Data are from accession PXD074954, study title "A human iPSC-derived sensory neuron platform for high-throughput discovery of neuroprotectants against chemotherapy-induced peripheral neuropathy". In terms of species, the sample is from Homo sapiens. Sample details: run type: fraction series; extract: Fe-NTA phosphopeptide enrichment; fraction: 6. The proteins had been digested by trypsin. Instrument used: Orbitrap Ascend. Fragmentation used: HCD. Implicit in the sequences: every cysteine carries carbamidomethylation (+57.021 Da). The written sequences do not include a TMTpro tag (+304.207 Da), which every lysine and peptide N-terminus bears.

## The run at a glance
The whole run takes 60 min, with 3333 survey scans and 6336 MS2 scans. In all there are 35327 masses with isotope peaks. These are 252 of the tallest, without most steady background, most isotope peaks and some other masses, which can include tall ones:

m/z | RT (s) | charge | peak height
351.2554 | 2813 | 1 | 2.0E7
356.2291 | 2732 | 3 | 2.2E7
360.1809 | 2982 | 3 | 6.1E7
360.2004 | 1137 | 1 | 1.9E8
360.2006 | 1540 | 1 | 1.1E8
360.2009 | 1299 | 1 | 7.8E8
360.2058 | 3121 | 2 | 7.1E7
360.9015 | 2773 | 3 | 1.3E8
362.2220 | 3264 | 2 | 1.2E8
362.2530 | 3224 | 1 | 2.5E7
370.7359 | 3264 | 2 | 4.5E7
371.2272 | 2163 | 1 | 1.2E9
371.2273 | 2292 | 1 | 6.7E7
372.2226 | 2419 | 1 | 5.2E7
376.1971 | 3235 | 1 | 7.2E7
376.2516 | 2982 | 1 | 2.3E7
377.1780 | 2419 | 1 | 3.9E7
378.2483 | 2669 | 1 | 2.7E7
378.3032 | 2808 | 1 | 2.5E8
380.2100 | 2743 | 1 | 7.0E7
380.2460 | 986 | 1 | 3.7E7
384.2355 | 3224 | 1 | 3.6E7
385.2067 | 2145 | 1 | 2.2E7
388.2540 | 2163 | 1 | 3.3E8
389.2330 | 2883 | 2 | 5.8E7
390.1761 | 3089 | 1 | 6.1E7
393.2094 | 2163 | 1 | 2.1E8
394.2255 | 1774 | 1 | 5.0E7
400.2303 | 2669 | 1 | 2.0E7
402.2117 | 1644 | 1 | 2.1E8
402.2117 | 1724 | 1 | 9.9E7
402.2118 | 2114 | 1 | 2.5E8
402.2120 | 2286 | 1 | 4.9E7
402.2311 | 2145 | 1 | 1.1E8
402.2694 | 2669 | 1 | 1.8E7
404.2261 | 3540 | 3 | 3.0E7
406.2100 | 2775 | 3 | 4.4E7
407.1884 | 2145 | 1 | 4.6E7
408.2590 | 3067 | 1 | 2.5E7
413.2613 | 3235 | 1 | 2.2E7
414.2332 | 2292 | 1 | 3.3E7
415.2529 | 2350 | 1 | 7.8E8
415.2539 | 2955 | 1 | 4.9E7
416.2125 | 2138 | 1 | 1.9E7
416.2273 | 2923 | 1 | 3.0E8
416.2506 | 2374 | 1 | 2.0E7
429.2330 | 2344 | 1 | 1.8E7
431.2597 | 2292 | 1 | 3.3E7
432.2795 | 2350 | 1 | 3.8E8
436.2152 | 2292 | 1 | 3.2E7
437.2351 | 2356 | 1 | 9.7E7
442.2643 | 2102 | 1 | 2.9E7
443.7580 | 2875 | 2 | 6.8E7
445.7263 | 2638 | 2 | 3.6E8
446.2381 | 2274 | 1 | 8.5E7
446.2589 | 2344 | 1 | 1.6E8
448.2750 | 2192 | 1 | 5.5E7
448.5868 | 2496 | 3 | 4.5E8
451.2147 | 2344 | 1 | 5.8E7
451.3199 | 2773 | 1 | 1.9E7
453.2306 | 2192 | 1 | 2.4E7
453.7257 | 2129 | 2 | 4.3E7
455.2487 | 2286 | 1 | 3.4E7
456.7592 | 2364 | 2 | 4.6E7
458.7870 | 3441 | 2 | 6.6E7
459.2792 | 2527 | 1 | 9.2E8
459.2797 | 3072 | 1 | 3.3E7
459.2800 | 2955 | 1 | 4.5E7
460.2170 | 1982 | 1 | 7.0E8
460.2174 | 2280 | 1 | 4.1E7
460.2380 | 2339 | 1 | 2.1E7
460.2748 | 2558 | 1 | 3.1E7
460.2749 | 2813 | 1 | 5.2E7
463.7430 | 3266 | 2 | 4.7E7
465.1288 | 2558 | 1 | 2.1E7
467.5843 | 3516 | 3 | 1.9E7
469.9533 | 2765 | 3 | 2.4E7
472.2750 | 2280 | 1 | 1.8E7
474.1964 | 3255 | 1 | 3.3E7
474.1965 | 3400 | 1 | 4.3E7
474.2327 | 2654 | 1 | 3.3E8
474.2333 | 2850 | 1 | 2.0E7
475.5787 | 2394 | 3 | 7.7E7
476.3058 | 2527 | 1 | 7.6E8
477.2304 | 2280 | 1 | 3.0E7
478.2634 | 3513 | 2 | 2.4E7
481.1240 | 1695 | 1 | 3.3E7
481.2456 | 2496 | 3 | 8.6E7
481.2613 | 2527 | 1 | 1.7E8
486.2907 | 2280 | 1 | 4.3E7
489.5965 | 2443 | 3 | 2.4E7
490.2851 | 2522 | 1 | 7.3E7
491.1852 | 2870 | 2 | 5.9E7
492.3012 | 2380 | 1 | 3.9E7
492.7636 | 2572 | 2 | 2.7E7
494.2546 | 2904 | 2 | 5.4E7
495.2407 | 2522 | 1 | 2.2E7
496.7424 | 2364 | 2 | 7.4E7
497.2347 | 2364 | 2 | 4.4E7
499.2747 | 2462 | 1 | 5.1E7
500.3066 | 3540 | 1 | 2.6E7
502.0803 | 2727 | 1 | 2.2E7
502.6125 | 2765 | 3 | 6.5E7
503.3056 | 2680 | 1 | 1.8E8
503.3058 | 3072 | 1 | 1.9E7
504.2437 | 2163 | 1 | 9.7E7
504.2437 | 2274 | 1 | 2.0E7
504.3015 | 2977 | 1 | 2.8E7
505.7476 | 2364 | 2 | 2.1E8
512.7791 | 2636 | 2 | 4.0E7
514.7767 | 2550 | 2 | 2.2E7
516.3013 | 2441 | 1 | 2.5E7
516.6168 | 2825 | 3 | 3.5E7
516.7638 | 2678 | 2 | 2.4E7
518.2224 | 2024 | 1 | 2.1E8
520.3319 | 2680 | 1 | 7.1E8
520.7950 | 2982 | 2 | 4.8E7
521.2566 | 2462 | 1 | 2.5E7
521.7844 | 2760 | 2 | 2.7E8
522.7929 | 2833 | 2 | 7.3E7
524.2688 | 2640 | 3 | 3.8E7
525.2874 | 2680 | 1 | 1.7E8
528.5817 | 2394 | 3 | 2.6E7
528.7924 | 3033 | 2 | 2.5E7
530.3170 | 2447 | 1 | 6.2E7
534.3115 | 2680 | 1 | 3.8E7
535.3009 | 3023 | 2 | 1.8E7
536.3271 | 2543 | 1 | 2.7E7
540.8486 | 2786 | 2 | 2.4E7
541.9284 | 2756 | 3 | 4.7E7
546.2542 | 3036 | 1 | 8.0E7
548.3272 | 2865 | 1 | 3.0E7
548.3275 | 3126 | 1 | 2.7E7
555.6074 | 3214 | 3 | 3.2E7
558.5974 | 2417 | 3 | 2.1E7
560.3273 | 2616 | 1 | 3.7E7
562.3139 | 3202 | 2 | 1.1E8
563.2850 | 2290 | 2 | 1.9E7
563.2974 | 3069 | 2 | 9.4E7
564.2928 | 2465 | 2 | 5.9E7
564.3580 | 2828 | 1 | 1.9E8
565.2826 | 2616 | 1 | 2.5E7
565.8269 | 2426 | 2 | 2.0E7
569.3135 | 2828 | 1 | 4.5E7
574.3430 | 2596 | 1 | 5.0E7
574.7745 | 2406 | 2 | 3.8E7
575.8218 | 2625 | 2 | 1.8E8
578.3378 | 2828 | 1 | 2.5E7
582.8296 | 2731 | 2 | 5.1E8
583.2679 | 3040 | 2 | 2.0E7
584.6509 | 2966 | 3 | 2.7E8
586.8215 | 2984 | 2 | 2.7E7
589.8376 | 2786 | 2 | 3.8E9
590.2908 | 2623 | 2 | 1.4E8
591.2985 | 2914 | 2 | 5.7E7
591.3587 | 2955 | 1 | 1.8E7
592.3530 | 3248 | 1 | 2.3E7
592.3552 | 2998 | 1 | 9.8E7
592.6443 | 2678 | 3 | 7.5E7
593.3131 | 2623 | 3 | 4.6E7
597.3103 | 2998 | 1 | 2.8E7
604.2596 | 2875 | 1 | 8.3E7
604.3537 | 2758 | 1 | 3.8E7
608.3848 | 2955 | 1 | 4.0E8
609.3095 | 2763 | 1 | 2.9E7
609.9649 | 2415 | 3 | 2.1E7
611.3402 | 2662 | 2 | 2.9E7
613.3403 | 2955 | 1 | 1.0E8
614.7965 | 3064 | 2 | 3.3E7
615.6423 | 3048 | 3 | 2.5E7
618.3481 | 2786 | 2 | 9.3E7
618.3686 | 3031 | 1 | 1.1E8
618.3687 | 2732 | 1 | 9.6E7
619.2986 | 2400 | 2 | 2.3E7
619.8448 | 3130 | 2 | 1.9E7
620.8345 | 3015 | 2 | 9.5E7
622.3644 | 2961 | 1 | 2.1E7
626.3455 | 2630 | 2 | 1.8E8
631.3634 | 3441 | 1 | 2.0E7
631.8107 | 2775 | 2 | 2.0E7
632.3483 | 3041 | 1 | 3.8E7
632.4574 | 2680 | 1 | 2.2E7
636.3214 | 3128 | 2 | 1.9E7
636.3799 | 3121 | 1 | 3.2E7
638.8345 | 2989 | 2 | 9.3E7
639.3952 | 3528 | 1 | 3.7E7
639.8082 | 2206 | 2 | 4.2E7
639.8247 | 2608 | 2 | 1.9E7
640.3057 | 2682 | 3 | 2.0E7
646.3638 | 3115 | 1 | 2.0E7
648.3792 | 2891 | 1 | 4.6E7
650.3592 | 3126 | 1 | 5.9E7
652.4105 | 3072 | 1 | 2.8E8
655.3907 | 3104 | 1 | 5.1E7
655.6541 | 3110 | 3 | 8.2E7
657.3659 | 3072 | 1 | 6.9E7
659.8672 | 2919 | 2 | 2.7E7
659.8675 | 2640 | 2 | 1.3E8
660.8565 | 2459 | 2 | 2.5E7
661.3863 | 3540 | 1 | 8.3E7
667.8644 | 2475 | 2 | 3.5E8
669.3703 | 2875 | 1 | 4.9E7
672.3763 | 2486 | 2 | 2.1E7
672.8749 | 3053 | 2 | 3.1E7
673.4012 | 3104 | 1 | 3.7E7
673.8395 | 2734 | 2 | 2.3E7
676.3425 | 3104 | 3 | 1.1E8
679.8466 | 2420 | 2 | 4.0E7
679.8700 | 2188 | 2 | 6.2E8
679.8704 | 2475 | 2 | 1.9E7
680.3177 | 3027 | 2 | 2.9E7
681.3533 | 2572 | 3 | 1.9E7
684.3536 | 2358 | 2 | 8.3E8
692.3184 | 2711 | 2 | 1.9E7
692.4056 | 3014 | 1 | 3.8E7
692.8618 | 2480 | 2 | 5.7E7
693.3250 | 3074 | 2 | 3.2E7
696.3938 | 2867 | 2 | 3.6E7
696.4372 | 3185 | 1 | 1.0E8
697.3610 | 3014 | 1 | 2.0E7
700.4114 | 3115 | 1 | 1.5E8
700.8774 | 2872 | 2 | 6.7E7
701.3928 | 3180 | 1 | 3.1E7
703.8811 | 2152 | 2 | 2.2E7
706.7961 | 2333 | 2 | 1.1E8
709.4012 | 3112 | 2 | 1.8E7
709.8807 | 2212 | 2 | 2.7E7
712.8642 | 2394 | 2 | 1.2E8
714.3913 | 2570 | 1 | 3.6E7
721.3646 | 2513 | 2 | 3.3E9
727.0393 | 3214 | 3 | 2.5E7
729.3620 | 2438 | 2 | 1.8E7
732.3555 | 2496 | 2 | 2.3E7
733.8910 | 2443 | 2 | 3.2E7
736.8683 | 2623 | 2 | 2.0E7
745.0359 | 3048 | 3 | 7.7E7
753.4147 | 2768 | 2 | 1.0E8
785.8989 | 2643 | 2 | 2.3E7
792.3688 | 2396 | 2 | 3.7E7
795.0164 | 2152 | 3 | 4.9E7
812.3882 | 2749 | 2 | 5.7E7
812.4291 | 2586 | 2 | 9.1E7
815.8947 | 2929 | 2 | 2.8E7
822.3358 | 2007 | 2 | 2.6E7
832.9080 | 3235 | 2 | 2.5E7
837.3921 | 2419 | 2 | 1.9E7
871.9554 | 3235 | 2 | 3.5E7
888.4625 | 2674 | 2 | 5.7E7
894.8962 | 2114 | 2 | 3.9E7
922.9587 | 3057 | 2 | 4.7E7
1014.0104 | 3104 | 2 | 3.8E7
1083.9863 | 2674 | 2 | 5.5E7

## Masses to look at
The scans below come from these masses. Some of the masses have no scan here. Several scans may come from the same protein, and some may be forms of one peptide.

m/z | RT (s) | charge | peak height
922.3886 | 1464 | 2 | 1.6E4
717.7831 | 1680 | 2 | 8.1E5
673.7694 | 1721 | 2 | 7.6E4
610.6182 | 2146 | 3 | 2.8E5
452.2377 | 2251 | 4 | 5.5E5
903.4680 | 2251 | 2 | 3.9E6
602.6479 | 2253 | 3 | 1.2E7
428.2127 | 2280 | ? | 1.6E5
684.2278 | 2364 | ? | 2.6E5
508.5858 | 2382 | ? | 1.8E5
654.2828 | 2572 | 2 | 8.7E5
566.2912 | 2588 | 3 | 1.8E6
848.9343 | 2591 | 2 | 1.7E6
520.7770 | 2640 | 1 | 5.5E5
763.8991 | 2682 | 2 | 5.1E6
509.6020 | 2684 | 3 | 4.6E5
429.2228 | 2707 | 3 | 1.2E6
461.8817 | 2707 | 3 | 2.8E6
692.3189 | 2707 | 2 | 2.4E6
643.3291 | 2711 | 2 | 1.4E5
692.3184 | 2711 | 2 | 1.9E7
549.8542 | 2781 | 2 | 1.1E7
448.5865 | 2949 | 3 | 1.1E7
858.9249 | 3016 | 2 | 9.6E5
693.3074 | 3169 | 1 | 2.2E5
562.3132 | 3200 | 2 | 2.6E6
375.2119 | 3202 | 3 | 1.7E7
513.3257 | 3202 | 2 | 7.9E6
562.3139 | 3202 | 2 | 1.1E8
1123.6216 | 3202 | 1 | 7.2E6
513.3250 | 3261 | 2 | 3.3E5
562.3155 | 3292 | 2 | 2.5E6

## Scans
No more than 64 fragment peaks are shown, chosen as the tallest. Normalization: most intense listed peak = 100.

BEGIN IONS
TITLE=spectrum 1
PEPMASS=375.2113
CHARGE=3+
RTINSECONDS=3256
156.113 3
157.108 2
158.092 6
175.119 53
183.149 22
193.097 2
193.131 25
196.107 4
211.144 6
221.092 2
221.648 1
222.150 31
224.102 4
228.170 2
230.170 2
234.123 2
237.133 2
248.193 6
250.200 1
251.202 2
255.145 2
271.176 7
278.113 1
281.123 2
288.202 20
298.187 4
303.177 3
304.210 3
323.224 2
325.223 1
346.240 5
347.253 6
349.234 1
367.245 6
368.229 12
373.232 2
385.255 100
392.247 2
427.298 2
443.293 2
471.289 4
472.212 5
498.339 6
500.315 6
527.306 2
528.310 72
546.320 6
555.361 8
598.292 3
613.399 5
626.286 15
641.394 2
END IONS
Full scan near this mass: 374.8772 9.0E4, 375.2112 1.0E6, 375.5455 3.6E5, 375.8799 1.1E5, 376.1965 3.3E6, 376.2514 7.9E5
Matched peaks:
175.119	y1 +R
288.202	y2 +I
385.255	y3 +P
193.131	y3++
498.339	y4 +L
555.361	y5 +G
472.212	b1 +S[+79.9663]
626.286	b3 +PG
157.108	y1-H2O
158.092	y1-NH3
271.176	y2-NH3
367.245	y3-H2O
368.229	y3-NH3
471.289	b2-H3PO4
528.310	b3-H3PO4
641.394	b4-H3PO4
598.292	a3
183.149	internal LP-CO
211.144	internal LP
Interpretation: S[+79.9663]PGLPIR [0.85]; else S[+79.9663]PGLPLR [0.10]
The sequence fits with Ile and with Leu.
From: Hepatic and glial cell adhesion molecule (HEPACAM, Q14CZ8) (or a close relative)

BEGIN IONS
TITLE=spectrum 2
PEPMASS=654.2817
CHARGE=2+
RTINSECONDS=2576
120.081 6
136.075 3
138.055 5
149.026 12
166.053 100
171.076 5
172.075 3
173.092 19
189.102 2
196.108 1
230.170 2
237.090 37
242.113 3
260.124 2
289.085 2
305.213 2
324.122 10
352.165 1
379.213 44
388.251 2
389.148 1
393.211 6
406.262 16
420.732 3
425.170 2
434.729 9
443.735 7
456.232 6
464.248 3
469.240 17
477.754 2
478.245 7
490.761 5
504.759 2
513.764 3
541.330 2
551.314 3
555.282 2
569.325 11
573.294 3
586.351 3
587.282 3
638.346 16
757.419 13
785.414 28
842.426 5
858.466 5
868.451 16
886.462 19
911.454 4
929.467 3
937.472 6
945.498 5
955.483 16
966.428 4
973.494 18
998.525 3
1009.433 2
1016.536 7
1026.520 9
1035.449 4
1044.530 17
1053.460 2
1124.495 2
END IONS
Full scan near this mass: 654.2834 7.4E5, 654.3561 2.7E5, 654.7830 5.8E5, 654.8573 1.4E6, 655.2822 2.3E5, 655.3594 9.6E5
Matched peaks:
166.053	y1 +M[+15.9949]
237.090	y2 +A
324.122	y3 +S
425.170	y4 +T
406.262	b1 +T
569.325	b2 +Y
173.092	y2-CH4SO
260.124	y3-CH4SO
551.314	b2-H2O
638.346	b3-H3PO4
785.414	b4-H3PO4
886.462	b5-H3PO4
966.428	b5-H2O
973.494	b6-H3PO4
1053.460	b6-H2O
1044.530	b7-H3PO4
1124.495	b7-H2O
541.330	a2
120.081	imm. F
136.075	imm. Y
305.213	cleaved tag
Interpretation: TYS[+79.9663]FTSAM[+15.9949] [0.99]
From: Ral GTPase-activating protein subunit alpha-2 (RALGAPA2, Q2PPJ7)

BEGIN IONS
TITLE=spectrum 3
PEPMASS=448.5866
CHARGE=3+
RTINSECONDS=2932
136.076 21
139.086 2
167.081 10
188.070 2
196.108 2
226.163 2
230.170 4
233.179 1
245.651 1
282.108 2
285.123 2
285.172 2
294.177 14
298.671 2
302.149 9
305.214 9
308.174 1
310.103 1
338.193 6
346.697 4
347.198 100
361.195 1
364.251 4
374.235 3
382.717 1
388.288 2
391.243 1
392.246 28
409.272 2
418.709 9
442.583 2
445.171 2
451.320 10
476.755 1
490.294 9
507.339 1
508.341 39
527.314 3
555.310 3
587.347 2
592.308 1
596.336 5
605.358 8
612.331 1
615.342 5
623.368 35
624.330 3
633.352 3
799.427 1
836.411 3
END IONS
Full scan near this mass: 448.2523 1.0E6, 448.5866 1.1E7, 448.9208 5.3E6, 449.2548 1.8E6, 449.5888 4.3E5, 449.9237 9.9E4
Matched peaks:
451.320	y1 +K
226.163	y1++
508.341	y2 +G
476.755	y6++
392.246	b1 +S
836.411	b5
364.251	a1
442.583	p-H2O+++
445.171	internal PEMS
305.214	cleaved tag
Interpretation: SPEMSGK [0.50]
From: Isoform 4 of Rap guanine nucleotide exchange factor 1 (RAPGEF1, Q13905-4), if the peptide is right

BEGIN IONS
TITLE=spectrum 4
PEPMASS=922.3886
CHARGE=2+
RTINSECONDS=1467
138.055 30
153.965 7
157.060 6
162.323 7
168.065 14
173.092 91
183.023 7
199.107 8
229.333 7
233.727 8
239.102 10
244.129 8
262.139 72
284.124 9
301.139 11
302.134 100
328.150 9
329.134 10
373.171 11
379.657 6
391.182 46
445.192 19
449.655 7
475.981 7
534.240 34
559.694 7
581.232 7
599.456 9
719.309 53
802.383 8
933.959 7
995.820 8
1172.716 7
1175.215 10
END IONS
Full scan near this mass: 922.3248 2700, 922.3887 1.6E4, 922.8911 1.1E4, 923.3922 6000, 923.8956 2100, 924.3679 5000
Matched peaks: no ion series assigned
Interpretation: no confident match

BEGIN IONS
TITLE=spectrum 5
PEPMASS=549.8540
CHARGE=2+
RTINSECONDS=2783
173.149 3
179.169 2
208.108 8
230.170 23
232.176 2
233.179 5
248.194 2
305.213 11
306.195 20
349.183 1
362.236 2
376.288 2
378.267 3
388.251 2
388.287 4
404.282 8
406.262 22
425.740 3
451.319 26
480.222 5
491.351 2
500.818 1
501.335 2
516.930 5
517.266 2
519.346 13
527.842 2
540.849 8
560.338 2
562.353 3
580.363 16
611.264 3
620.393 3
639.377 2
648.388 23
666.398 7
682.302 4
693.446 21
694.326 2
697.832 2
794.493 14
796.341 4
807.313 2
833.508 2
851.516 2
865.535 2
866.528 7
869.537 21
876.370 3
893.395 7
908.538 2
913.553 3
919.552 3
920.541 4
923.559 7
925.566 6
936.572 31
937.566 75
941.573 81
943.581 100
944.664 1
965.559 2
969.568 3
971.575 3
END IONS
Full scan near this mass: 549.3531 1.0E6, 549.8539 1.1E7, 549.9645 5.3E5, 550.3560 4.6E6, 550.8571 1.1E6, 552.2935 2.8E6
Matched peaks: no ion series assigned
Interpretation: none found

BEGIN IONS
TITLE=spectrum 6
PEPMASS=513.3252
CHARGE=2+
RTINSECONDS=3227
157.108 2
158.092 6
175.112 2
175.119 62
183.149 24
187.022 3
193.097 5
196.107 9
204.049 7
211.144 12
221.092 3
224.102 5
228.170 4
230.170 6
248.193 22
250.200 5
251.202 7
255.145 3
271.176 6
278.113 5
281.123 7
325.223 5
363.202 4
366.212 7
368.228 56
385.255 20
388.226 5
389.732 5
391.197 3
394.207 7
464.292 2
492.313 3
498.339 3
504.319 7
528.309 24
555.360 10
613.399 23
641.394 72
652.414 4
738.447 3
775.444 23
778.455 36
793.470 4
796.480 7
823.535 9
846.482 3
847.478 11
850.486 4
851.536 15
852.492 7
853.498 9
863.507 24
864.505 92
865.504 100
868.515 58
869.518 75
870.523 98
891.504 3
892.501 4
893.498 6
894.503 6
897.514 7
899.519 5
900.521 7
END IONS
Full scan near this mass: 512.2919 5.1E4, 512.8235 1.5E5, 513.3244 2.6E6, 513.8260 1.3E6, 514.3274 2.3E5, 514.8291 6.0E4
Compared with scan 1, the neutral mass is about 97.98 Da lighter. Recurring here: that scan's y1, y3, y4 and y5. Shifted by that mass: that scan's b3 to 528.309.
Matched peaks:
175.119	y1 +R
385.255	y3 +PI
498.339	y4 +L
555.360	y5 +G
652.414	y6 +P
528.309	b3 +S[-18.0106]PG
641.394	b4 +L
738.447	b5 +P
851.536	b6 +I
157.108	y1-H2O
158.092	y1-NH3
271.176	y2-NH3
368.228	y3-NH3
613.399	a4
823.535	a6
504.319	p-H2O++
Interpretation: S[-18.0106]PGLPIR [0.90]
From: Hepatic and glial cell adhesion molecule (HEPACAM, Q14CZ8) (or a close relative)

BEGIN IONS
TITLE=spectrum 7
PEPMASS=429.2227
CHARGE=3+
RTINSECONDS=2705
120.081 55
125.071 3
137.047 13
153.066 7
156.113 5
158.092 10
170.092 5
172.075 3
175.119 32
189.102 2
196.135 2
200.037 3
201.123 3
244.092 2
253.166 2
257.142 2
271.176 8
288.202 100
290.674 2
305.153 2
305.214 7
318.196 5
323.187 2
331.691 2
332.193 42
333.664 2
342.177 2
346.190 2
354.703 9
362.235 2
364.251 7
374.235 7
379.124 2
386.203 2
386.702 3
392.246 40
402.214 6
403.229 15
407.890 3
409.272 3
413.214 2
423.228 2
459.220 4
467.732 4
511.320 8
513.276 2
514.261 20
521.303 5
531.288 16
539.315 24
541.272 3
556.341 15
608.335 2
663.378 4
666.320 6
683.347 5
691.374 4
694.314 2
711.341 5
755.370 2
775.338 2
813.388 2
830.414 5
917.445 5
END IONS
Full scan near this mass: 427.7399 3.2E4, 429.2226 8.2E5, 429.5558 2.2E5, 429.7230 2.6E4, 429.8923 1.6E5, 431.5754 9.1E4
Matched peaks:
175.119	y1 +R
288.202	y2 +L
403.229	y3 +D
531.288	y4 +Q
392.246	b1 +S
539.315	b2 +F
608.335	b3 +S[-18.0106]
755.370	b4 +M[+15.9949]
158.092	y1-NH3
271.176	y2-NH3
386.203	y3-NH3
513.276	y4-H2O
514.261	y4-NH3
257.142	y4-H2O++
683.347	y6-CH4SO
830.414	y7-CH4SO
521.303	b2-H2O
691.374	b4-CH4SO
364.251	a1
511.320	a2
407.890	p-CH4SO+++
244.092	internal QD
120.081	imm. F
305.214	cleaved tag
Interpretation: SFS[-18.0106]M[+15.9949]QDLR [0.90]
From: Receptor expression-enhancing protein 4 (REEP4, Q9H6H4)

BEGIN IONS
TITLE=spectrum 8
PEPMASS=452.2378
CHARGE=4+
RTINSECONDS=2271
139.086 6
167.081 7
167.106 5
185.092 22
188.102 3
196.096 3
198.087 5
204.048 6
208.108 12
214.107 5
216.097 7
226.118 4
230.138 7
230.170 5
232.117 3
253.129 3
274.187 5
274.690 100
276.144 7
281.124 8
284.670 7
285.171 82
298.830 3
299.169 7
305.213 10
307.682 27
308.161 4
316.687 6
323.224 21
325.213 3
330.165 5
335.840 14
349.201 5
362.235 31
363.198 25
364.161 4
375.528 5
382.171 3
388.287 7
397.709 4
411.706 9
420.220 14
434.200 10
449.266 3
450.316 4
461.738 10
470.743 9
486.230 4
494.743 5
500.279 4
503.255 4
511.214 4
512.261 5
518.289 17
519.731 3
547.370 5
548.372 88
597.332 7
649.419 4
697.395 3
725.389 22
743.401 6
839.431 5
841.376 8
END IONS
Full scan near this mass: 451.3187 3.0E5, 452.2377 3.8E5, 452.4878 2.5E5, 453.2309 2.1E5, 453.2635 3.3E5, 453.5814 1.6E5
Matched peaks:
548.372	y2 +PK
274.690	y2++
649.419	y3 +T
325.213	y3++
362.235	b1 +G
449.266	b2 +S
841.376	b5 +S[+79.9663]PQ
518.289	b3-H3PO4
743.401	b5-H3PO4
305.213	cleaved tag
Interpretation: GSS[+79.9663]PQNTTTPK [0.98]
From: Inverted formin-2 (INF2, Q27J81)

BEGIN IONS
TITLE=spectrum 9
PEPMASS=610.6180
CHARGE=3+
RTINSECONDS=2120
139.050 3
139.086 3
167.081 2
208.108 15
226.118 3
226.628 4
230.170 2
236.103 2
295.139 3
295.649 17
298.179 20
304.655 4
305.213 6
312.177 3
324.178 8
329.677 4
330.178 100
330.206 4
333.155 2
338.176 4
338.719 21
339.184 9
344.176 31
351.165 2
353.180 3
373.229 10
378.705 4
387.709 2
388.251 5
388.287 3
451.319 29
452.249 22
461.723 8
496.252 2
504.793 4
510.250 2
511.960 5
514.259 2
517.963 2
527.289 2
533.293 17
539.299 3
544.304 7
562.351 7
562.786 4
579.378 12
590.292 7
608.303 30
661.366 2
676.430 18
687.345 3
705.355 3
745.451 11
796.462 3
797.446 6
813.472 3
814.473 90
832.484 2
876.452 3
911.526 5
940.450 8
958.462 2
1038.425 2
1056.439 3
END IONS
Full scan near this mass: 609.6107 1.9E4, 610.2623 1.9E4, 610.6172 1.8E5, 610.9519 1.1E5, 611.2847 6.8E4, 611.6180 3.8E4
Matched peaks:
451.319	y1 +K
579.378	y2 +Q
676.430	y3 +P
338.719	y3++
514.259	y6++ +PSS[+79.9663]
562.786	y7++ +P
452.249	b1 +M[+15.9949]
562.351	y2-NH3
330.206	y3-NH3++
745.451	y4-H3PO4
373.229	y4-H3PO4++
832.484	y5-H3PO4
608.303	b3-H3PO4
705.355	b4-H3PO4
1056.439	b7-H3PO4
305.213	cleaved tag
Interpretation: M[+15.9949]SS[+79.9663]PPSS[+79.9663]PQK [0.80]; else M[+15.9949]S[+79.9663]SPPSS[+79.9663]PQK [0.15]
The fragments leave the site open.
From: Fibronectin type-III domain-containing protein 3A (FNDC3A, Q9Y2H6)

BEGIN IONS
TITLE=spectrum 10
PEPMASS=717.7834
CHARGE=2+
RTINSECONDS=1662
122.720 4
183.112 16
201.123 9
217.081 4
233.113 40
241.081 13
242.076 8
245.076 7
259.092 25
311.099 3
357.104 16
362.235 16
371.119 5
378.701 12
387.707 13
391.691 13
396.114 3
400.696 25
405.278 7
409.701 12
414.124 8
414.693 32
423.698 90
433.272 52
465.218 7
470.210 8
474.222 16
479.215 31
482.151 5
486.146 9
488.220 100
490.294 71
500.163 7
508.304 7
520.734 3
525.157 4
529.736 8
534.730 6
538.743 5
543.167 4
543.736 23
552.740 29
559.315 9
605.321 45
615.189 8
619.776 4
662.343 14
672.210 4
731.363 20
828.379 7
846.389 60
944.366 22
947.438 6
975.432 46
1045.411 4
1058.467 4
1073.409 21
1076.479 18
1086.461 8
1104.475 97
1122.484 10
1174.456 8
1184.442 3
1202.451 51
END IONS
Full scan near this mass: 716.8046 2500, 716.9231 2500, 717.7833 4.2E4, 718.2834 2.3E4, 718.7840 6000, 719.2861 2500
Matched peaks:
233.113	y2 +VD
362.235	b1 +G
433.272	b2 +A
490.294	b3 +G
605.321	b4 +D
662.343	b5 +G
944.366	b7 +S[+79.9663]D
1073.409	b8 +E
1202.451	b9 +E
731.363	b6-H3PO4
846.389	b7-H3PO4
975.432	b8-H3PO4
1104.475	b9-H3PO4
1184.442	b9-H2O
405.278	a2
1045.411	a8
1174.456	a9
217.081	internal DE-CO
241.081	internal EE-H2O
245.076	internal DE
259.092	internal EE
Interpretation: GAGDGS[+79.9663]DEEVD [0.99]
From: Myosin-9 (MYH9, P35579)

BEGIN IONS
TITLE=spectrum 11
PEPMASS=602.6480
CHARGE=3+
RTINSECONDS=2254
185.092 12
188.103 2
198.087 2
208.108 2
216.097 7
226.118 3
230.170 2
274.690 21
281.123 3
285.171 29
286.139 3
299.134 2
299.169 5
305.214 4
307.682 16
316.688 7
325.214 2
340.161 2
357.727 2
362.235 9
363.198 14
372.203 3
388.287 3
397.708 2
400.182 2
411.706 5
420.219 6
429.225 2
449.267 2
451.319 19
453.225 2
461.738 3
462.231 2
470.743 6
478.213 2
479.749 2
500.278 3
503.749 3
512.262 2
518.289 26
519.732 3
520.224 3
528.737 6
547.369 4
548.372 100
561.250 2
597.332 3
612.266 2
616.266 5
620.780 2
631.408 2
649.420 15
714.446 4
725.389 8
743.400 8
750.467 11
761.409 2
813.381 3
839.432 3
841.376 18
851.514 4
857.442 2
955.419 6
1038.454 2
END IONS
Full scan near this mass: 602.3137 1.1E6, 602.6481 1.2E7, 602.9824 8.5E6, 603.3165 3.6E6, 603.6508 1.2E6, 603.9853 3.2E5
The same neutral mass as scan 8, at another charge and at about the same time. Recurring here: that scan's b1, b2, b5, y2, y2++, y3 and y3++.
Matched peaks:
451.319	y1 +K
548.372	y2 +P
274.690	y2++
649.420	y3 +T
325.214	y3++
750.467	y4 +T
851.514	y5 +T
453.225	y9+++
362.235	b1 +G
449.267	b2 +S
616.266	b3 +S[+79.9663]
841.376	b5 +PQ
955.419	b6 +N
631.408	y3-H2O
518.289	b3-H3PO4
743.400	b5-H3PO4
857.442	b6-H3PO4
1038.454	b7-H2O
813.381	a5
188.103	internal NT-CO
198.087	internal NT-H2O
216.097	internal NT
226.118	internal PQ
340.161	internal PQN
305.214	cleaved tag
Interpretation: GSS[+79.9663]PQNTTTPK [0.98]
From: Inverted formin-2 (INF2, Q27J81)

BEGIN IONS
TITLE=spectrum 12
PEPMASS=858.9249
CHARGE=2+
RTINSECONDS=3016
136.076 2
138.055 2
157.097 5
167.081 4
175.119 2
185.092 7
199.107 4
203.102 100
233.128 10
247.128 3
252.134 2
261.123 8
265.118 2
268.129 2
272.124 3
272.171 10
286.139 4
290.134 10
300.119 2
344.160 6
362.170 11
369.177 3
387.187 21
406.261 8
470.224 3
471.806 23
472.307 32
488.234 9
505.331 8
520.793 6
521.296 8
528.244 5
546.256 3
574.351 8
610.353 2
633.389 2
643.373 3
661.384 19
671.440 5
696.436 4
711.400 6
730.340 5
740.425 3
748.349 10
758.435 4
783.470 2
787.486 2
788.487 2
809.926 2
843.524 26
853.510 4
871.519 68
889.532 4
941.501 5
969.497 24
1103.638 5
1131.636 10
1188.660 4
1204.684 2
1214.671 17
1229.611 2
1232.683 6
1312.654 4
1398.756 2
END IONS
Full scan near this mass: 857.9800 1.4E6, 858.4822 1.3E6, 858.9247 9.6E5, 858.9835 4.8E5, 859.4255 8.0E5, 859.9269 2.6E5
Matched peaks:
203.102	y2 +PS
290.134	y3 +S
387.187	y4 +P
488.234	y5 +T
748.349	y7 +PY
406.261	b1 +T
505.331	b2 +V
969.497	b6
1229.611	b8 +PY
185.092	y2-H2O
272.124	y3-H2O
369.177	y4-H2O
470.224	y5-H2O
730.340	y7-H2O
574.351	b3-H2O
661.384	b4-H3PO4
758.435	b5-H3PO4
871.519	b6-H3PO4
1131.636	b8-H3PO4
1232.683	b9-H3PO4
1312.654	b9-H2O
941.501	a6
809.926	p-H3PO4++
199.107	internal TP
233.128	internal PY-CO
261.123	internal PY
265.118	internal YT
268.129	internal TPS-H2O
286.139	internal TPS
344.160	internal PYT-H2O
362.170	internal PYT
546.256	internal PYTPS
136.076	imm. Y
Interpretation: TVSS[+79.9663]PIPYTPSPS [0.55]; else TVS[+79.9663]SPIPYTPSPS [0.45]
The fragments leave the site open.
From: Coiled-coil domain-containing protein 6 (CCDC6, Q16204)

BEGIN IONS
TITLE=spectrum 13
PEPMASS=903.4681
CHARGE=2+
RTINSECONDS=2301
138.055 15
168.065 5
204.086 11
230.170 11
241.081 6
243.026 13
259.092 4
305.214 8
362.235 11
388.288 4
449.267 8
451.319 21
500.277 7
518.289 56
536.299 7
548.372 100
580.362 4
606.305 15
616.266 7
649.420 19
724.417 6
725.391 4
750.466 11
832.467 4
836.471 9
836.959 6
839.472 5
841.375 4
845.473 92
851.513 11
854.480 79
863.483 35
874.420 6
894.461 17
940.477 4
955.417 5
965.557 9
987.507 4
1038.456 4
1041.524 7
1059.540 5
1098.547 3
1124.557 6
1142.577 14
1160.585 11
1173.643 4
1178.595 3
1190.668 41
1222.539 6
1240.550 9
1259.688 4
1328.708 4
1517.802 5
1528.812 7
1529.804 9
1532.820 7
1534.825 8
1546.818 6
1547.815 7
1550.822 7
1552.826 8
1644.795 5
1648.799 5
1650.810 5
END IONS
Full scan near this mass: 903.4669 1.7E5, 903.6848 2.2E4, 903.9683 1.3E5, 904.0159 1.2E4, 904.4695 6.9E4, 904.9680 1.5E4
The same neutral mass as scan 8, in a different charge state and at about the same time. Shared peaks include scan 8's b1, b2, b5, y2 and y3.
Matched peaks:
451.319	y1 +K
548.372	y2 +P
649.420	y3 +T
750.466	y4 +T
851.513	y5 +T
965.557	y6 +N
1190.668	y8 +PQ
362.235	b1 +G
449.267	b2 +S
616.266	b3 +S[+79.9663]
841.375	b5 +PQ
955.417	b6 +N
1173.643	y8-NH3
1259.688	y9-H3PO4
518.289	b3-H3PO4
1038.456	b7-H2O
1059.540	b8-H3PO4
1160.585	b9-H3PO4
1240.550	b9-H2O
854.480	p-H3PO4++
894.461	p-H2O++
305.214	cleaved tag
Interpretation: GSS[+79.9663]PQNTTTPK [0.99]
From: Inverted formin-2 (INF2, Q27J81)

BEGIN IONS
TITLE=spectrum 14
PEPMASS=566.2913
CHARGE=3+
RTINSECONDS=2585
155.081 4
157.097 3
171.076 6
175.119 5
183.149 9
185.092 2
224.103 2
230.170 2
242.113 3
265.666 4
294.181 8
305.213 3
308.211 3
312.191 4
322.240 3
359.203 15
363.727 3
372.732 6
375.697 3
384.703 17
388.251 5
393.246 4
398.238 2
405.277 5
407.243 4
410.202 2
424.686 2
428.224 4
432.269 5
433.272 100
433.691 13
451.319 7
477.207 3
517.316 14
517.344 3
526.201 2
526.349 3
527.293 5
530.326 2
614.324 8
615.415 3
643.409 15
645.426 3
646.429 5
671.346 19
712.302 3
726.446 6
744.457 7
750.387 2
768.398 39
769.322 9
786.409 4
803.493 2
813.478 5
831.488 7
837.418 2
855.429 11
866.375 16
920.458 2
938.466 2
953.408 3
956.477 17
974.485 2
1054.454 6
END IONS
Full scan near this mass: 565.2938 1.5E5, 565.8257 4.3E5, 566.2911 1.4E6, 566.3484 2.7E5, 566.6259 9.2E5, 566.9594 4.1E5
Matched peaks:
175.119	y1 +R
359.203	y3 +PS
526.201	y4 +S[+79.9663]
712.302	y6 +SV
769.322	y7 +G
866.375	y8 +P
433.691	y8++
953.408	y9 +S
477.207	y9++
1054.454	y10 +T
433.272	b1 +Q
530.326	b2 +P
643.409	b3 +L
744.457	b4 +T
831.488	b5 +S
428.224	y4-H3PO4
527.293	y5-H3PO4
614.324	y6-H3PO4
671.346	y7-H3PO4
768.398	y8-H3PO4
384.703	y8-H3PO4++
424.686	y8-H2O++
855.429	y9-H3PO4
956.477	y10-H3PO4
726.446	b4-H2O
813.478	b5-H2O
405.277	a1
615.415	a3
803.493	a5
155.081	internal PG
157.097	internal SP-CO
185.092	internal SP
224.103	internal SPG-H2O
242.113	internal SPG
294.181	internal PLT-H2O
312.191	internal PLT
305.213	cleaved tag
Interpretation: QPLTSPGSVS[+79.9663]PSR [0.99]
From: Dematin (DMTN, Q08495)

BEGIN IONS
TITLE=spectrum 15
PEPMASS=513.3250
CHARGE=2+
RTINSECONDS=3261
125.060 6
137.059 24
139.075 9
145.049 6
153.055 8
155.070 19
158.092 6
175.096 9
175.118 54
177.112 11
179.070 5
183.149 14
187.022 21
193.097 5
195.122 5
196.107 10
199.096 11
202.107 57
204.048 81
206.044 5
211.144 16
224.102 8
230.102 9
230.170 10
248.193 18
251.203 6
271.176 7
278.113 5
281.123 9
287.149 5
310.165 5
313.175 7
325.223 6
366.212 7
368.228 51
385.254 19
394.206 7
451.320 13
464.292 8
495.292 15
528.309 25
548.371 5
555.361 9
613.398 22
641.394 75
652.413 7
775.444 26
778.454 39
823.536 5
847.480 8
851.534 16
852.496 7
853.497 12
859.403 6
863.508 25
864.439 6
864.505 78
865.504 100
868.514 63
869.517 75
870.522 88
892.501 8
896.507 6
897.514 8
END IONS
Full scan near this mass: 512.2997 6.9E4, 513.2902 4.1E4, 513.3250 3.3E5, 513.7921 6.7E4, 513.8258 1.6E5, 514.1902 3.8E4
The same precursor as scan 6. The peaks in common include that scan's b3, b4, b6, y1, y3, y5 and y6.
Matched peaks:
175.118	y1 +R
385.254	y3 +PI
555.361	y5 +GL
652.413	y6 +P
528.309	b3 +S[-18.0106]PG
641.394	b4 +L
851.534	b6 +PI
158.092	y1-NH3
271.176	y2-NH3
368.228	y3-NH3
613.398	a4
823.536	a6
Interpretation: S[-18.0106]PGLPIR [0.85]
From: Hepatic and glial cell adhesion molecule (HEPACAM, Q14CZ8) (or a close relative)

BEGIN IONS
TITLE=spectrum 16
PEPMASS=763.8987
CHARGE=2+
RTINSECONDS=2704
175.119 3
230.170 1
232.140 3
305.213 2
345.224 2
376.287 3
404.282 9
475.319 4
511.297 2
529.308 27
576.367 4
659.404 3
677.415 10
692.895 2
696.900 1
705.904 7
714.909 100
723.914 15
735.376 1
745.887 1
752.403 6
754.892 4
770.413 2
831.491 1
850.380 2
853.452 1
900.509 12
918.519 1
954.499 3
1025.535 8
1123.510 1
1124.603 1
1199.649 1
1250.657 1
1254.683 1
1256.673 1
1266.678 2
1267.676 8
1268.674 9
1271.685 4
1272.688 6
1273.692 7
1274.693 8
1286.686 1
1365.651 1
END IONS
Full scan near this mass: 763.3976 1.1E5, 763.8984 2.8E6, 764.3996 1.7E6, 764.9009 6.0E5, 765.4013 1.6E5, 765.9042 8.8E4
Matched peaks:
175.119	y1 +R
232.140	y2 +G
345.224	y3 +L
529.308	y5 +PS
850.380	y8 +PGS[+79.9663]
1123.510	y11 +ATT
404.282	b1 +V
475.319	b2 +A
576.367	b3 +T
677.415	b4 +T
831.491	b6 +PG
511.297	y5-H2O
752.403	y8-H3PO4
853.452	y9-H3PO4
954.499	y10-H3PO4
1025.535	y11-H3PO4
659.404	b4-H2O
900.509	b7-H3PO4
376.287	a1
714.909	p-H3PO4++
754.892	p-H2O++
305.213	cleaved tag
Interpretation: VATTPGS[+79.9663]PSLGR [0.90]; else VATTPGSPS[+79.9663]LGR [0.05]
The fragments leave the site open.
From: Tensin-1 (TNS1, Q9HBL0)

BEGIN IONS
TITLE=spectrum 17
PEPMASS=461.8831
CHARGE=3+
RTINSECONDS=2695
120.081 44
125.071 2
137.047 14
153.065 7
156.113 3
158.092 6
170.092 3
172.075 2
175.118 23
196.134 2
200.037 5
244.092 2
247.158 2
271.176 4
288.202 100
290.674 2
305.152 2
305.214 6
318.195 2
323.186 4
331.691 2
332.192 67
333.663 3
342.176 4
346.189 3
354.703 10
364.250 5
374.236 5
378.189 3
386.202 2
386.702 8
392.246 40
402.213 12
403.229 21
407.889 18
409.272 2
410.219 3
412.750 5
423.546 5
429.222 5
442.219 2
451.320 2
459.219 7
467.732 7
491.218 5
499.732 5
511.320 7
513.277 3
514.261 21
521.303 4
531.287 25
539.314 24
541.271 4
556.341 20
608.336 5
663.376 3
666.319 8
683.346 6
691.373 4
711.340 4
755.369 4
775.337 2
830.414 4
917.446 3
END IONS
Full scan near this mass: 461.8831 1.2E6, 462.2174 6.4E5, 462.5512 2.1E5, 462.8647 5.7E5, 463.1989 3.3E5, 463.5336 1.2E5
Against scan 7, this peptide measures about 97.98 Da heavier. Shared peaks include scan 7's b1, b2, y1, y2, y3 and y4.
Matched peaks:
175.118	y1 +R
288.202	y2 +L
403.229	y3 +D
531.287	y4 +Q
392.246	b1 +S
539.314	b2 +F
158.092	y1-NH3
271.176	y2-NH3
386.202	y3-NH3
513.277	y4-H2O
514.261	y4-NH3
521.303	b2-H2O
608.336	b3-H3PO4
755.369	b4-H3PO4
364.250	a1
511.320	a2
429.222	p-H3PO4+++
244.092	internal QD
120.081	imm. F
305.214	cleaved tag
Interpretation: SFS[+79.9663]M[+15.9949]QDLR [0.99]
From: Receptor expression-enhancing protein 4 (REEP4, Q9H6H4)

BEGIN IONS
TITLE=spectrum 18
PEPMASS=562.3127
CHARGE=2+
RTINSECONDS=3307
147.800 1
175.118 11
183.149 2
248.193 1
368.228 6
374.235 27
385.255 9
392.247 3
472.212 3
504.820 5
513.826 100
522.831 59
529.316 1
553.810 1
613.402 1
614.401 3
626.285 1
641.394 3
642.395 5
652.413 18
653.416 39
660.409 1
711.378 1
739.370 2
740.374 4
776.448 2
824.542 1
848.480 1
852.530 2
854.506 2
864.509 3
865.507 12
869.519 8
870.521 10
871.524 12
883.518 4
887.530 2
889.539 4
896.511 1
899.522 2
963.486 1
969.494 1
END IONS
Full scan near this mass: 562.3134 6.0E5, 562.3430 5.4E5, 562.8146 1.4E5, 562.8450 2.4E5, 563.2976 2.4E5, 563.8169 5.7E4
The same neutral mass as scan 1, at another charge. The peaks in common include scan 1's b1, b3, y1 and y3.
Matched peaks:
175.118	y1 +R
385.255	y3 +PI
652.413	y6 +PGL
472.212	b1 +S[+79.9663]
626.285	b3 +PG
739.370	b4 +L
368.228	y3-NH3
641.394	b4-H3PO4
711.378	a4
Interpretation: S[+79.9663]PGLPIR [0.80]; else S[+79.9663]PGLPLR [0.10]
The sequence fits with Ile and with Leu.
From: Hepatic and glial cell adhesion molecule (HEPACAM, Q14CZ8) (or a close relative)

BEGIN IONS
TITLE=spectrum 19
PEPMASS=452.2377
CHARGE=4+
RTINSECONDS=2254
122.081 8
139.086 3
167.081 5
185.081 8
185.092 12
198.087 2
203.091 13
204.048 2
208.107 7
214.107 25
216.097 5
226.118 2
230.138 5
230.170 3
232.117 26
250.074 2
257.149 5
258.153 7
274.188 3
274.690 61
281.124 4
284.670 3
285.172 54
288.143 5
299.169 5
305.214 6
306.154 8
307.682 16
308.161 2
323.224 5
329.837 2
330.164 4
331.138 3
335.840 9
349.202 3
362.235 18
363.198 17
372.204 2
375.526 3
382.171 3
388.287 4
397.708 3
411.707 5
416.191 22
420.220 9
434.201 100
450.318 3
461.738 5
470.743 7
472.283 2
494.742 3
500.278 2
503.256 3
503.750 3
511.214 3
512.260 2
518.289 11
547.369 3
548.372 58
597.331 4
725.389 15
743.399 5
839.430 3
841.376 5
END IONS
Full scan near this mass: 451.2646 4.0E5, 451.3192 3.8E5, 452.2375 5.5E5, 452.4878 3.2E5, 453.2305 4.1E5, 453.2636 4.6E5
Matched peaks:
548.372	y2 +PK
274.690	y2++
362.235	b1 +G
841.376	b5
518.289	b3-H3PO4
743.399	b5-H3PO4
305.214	cleaved tag
Interpretation: GSS[+79.9663]PQNTTTPK [0.40]; else GS[+79.9663]SPQNTTTPK [0.05]
The fragments leave the site open.
From: Inverted formin-2 (INF2, Q27J81), if the peptide is right

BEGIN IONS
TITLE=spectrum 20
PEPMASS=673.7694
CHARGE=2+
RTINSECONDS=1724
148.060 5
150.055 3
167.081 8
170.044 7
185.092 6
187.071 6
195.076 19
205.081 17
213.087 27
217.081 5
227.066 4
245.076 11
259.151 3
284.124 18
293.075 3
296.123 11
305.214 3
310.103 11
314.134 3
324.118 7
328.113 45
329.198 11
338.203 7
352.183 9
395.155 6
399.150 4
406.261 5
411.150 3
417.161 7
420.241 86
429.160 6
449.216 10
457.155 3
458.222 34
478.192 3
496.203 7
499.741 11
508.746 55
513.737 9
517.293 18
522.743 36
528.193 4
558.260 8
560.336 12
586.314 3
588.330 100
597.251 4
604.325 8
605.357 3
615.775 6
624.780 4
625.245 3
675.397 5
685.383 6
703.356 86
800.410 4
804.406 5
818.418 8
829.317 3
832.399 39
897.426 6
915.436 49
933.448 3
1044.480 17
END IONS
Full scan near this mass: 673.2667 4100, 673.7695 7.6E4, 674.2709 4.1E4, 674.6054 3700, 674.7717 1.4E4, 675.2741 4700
Matched peaks:
205.081	y2 +AD
420.241	b1 +D
517.293	b2 +P
588.330	b3 +A
703.356	b4 +D
832.399	b5 +E
187.071	y2-H2O
417.161	y4-H3PO4
829.317	y8-H3PO4
915.436	b6-H3PO4
1044.480	b7-H3PO4
560.336	a3
804.406	a5
624.780	p-H3PO4++
217.081	internal DE-CO
227.066	internal DE-H2O
245.076	internal DE
284.124	internal PAD
305.214	cleaved tag
Interpretation: DPADET[+79.9663]EAD [0.99]
From: Stathmin (STMN1, P16949)

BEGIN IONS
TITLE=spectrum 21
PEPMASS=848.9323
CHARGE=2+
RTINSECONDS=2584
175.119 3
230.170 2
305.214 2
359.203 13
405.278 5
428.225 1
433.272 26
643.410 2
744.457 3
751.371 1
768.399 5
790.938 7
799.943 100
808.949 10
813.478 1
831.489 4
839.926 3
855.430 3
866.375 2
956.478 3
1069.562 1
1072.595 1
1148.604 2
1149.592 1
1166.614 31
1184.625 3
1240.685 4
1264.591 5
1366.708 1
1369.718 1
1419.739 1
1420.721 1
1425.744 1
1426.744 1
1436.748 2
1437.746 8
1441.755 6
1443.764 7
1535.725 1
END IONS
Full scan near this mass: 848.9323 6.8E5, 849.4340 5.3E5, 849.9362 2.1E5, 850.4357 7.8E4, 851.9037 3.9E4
The same neutral mass as scan 14, in a different charge state and at about the same time. Recurring here: scan 14's b1, b3, b4, b5, y1, y3 and y8.
Matched peaks:
175.119	y1 +R
359.203	y3 +PS
866.375	y8
1264.591	y12
433.272	b1 +Q
643.410	b3 +PL
744.457	b4 +T
831.489	b5 +S
1072.595	b8 +PGS
428.225	y4-H3PO4
768.399	y8-H3PO4
855.430	y9-H3PO4
956.478	y10-H3PO4
1069.562	y11-H3PO4
1166.614	y12-H3PO4
813.478	b5-H2O
1240.685	b10-H3PO4
405.278	a1
799.943	p-H3PO4++
839.926	p-H2O++
305.214	cleaved tag
Interpretation: QPLTSPGSVS[+79.9663]PSR [0.99]
From: Dematin (DMTN, Q08495)

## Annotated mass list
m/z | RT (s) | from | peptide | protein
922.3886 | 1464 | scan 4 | not assigned | -
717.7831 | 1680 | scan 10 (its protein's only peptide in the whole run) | GAGDGS[+79.9663]DEEVD | MYH9 (rests on one peptide)
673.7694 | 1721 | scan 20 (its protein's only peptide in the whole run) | DPADET[+79.9663]EAD | STMN1 (rests on one peptide)
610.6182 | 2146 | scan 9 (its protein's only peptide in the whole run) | M[+15.9949]SS[+79.9663]PPSS[+79.9663]PQK (site uncertain) | FNDC3A (rests on one peptide)
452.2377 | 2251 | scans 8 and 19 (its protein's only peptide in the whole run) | GSS[+79.9663]PQNTTTPK | INF2 (rests on one peptide)
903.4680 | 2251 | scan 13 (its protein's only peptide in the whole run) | GSS[+79.9663]PQNTTTPK | INF2 (rests on one peptide)
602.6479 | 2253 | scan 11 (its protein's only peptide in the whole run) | GSS[+79.9663]PQNTTTPK | INF2 (rests on one peptide)
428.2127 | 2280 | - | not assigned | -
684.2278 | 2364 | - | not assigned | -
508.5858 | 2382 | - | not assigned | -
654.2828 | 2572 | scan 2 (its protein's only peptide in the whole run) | TYS[+79.9663]FTSAM[+15.9949] | RALGAPA2 (rests on one peptide)
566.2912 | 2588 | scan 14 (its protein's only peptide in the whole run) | QPLTSPGSVS[+79.9663]PSR | DMTN (rests on one peptide)
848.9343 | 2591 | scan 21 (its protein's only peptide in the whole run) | QPLTSPGSVS[+79.9663]PSR | DMTN (rests on one peptide)
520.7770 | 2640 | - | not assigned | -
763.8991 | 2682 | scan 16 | VATTPGS[+79.9663]PSLGR (site uncertain) | TNS1
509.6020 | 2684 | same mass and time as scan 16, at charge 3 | VATTPGS[+79.9663]PSLGR (site uncertain) | TNS1
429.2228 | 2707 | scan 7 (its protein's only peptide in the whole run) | SFS[-18.0106]M[+15.9949]QDLR | REEP4 (rests on one peptide)
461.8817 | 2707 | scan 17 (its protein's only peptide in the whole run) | SFS[+79.9663]M[+15.9949]QDLR | REEP4 (rests on one peptide)
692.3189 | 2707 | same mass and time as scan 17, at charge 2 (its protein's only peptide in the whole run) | SFS[+79.9663]M[+15.9949]QDLR | REEP4 (rests on one peptide)
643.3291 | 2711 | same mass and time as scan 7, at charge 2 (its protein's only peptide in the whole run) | SFS[-18.0106]M[+15.9949]QDLR | REEP4 (rests on one peptide)
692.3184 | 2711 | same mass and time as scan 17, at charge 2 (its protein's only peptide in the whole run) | SFS[+79.9663]M[+15.9949]QDLR | REEP4 (rests on one peptide)
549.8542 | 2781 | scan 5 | not assigned | -
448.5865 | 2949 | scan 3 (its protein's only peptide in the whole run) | SPEMSGK (uncertain) | RAPGEF1, if the peptide is right (rests on one peptide)
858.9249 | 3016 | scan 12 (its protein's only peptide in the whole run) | TVSS[+79.9663]PIPYTPSPS (site uncertain) | CCDC6 (rests on one peptide)
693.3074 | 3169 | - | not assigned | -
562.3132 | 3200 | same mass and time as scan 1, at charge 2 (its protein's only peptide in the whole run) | S[+79.9663]PGLPIR | HEPACAM (or a close relative) (rests on one peptide)
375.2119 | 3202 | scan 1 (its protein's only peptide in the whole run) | S[+79.9663]PGLPIR | HEPACAM (or a close relative) (rests on one peptide)
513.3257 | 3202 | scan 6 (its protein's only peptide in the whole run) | S[-18.0106]PGLPIR | HEPACAM (or a close relative) (rests on one peptide)
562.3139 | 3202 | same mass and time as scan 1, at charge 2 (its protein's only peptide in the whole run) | S[+79.9663]PGLPIR | HEPACAM (or a close relative) (rests on one peptide)
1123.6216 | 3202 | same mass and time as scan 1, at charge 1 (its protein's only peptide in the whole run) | S[+79.9663]PGLPIR | HEPACAM (or a close relative) (rests on one peptide)
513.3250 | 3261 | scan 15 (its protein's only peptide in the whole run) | S[-18.0106]PGLPIR | HEPACAM (or a close relative) (rests on one peptide)
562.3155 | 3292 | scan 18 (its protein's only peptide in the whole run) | S[+79.9663]PGLPIR (I or L uncertain) | HEPACAM (or a close relative) (rests on one peptide)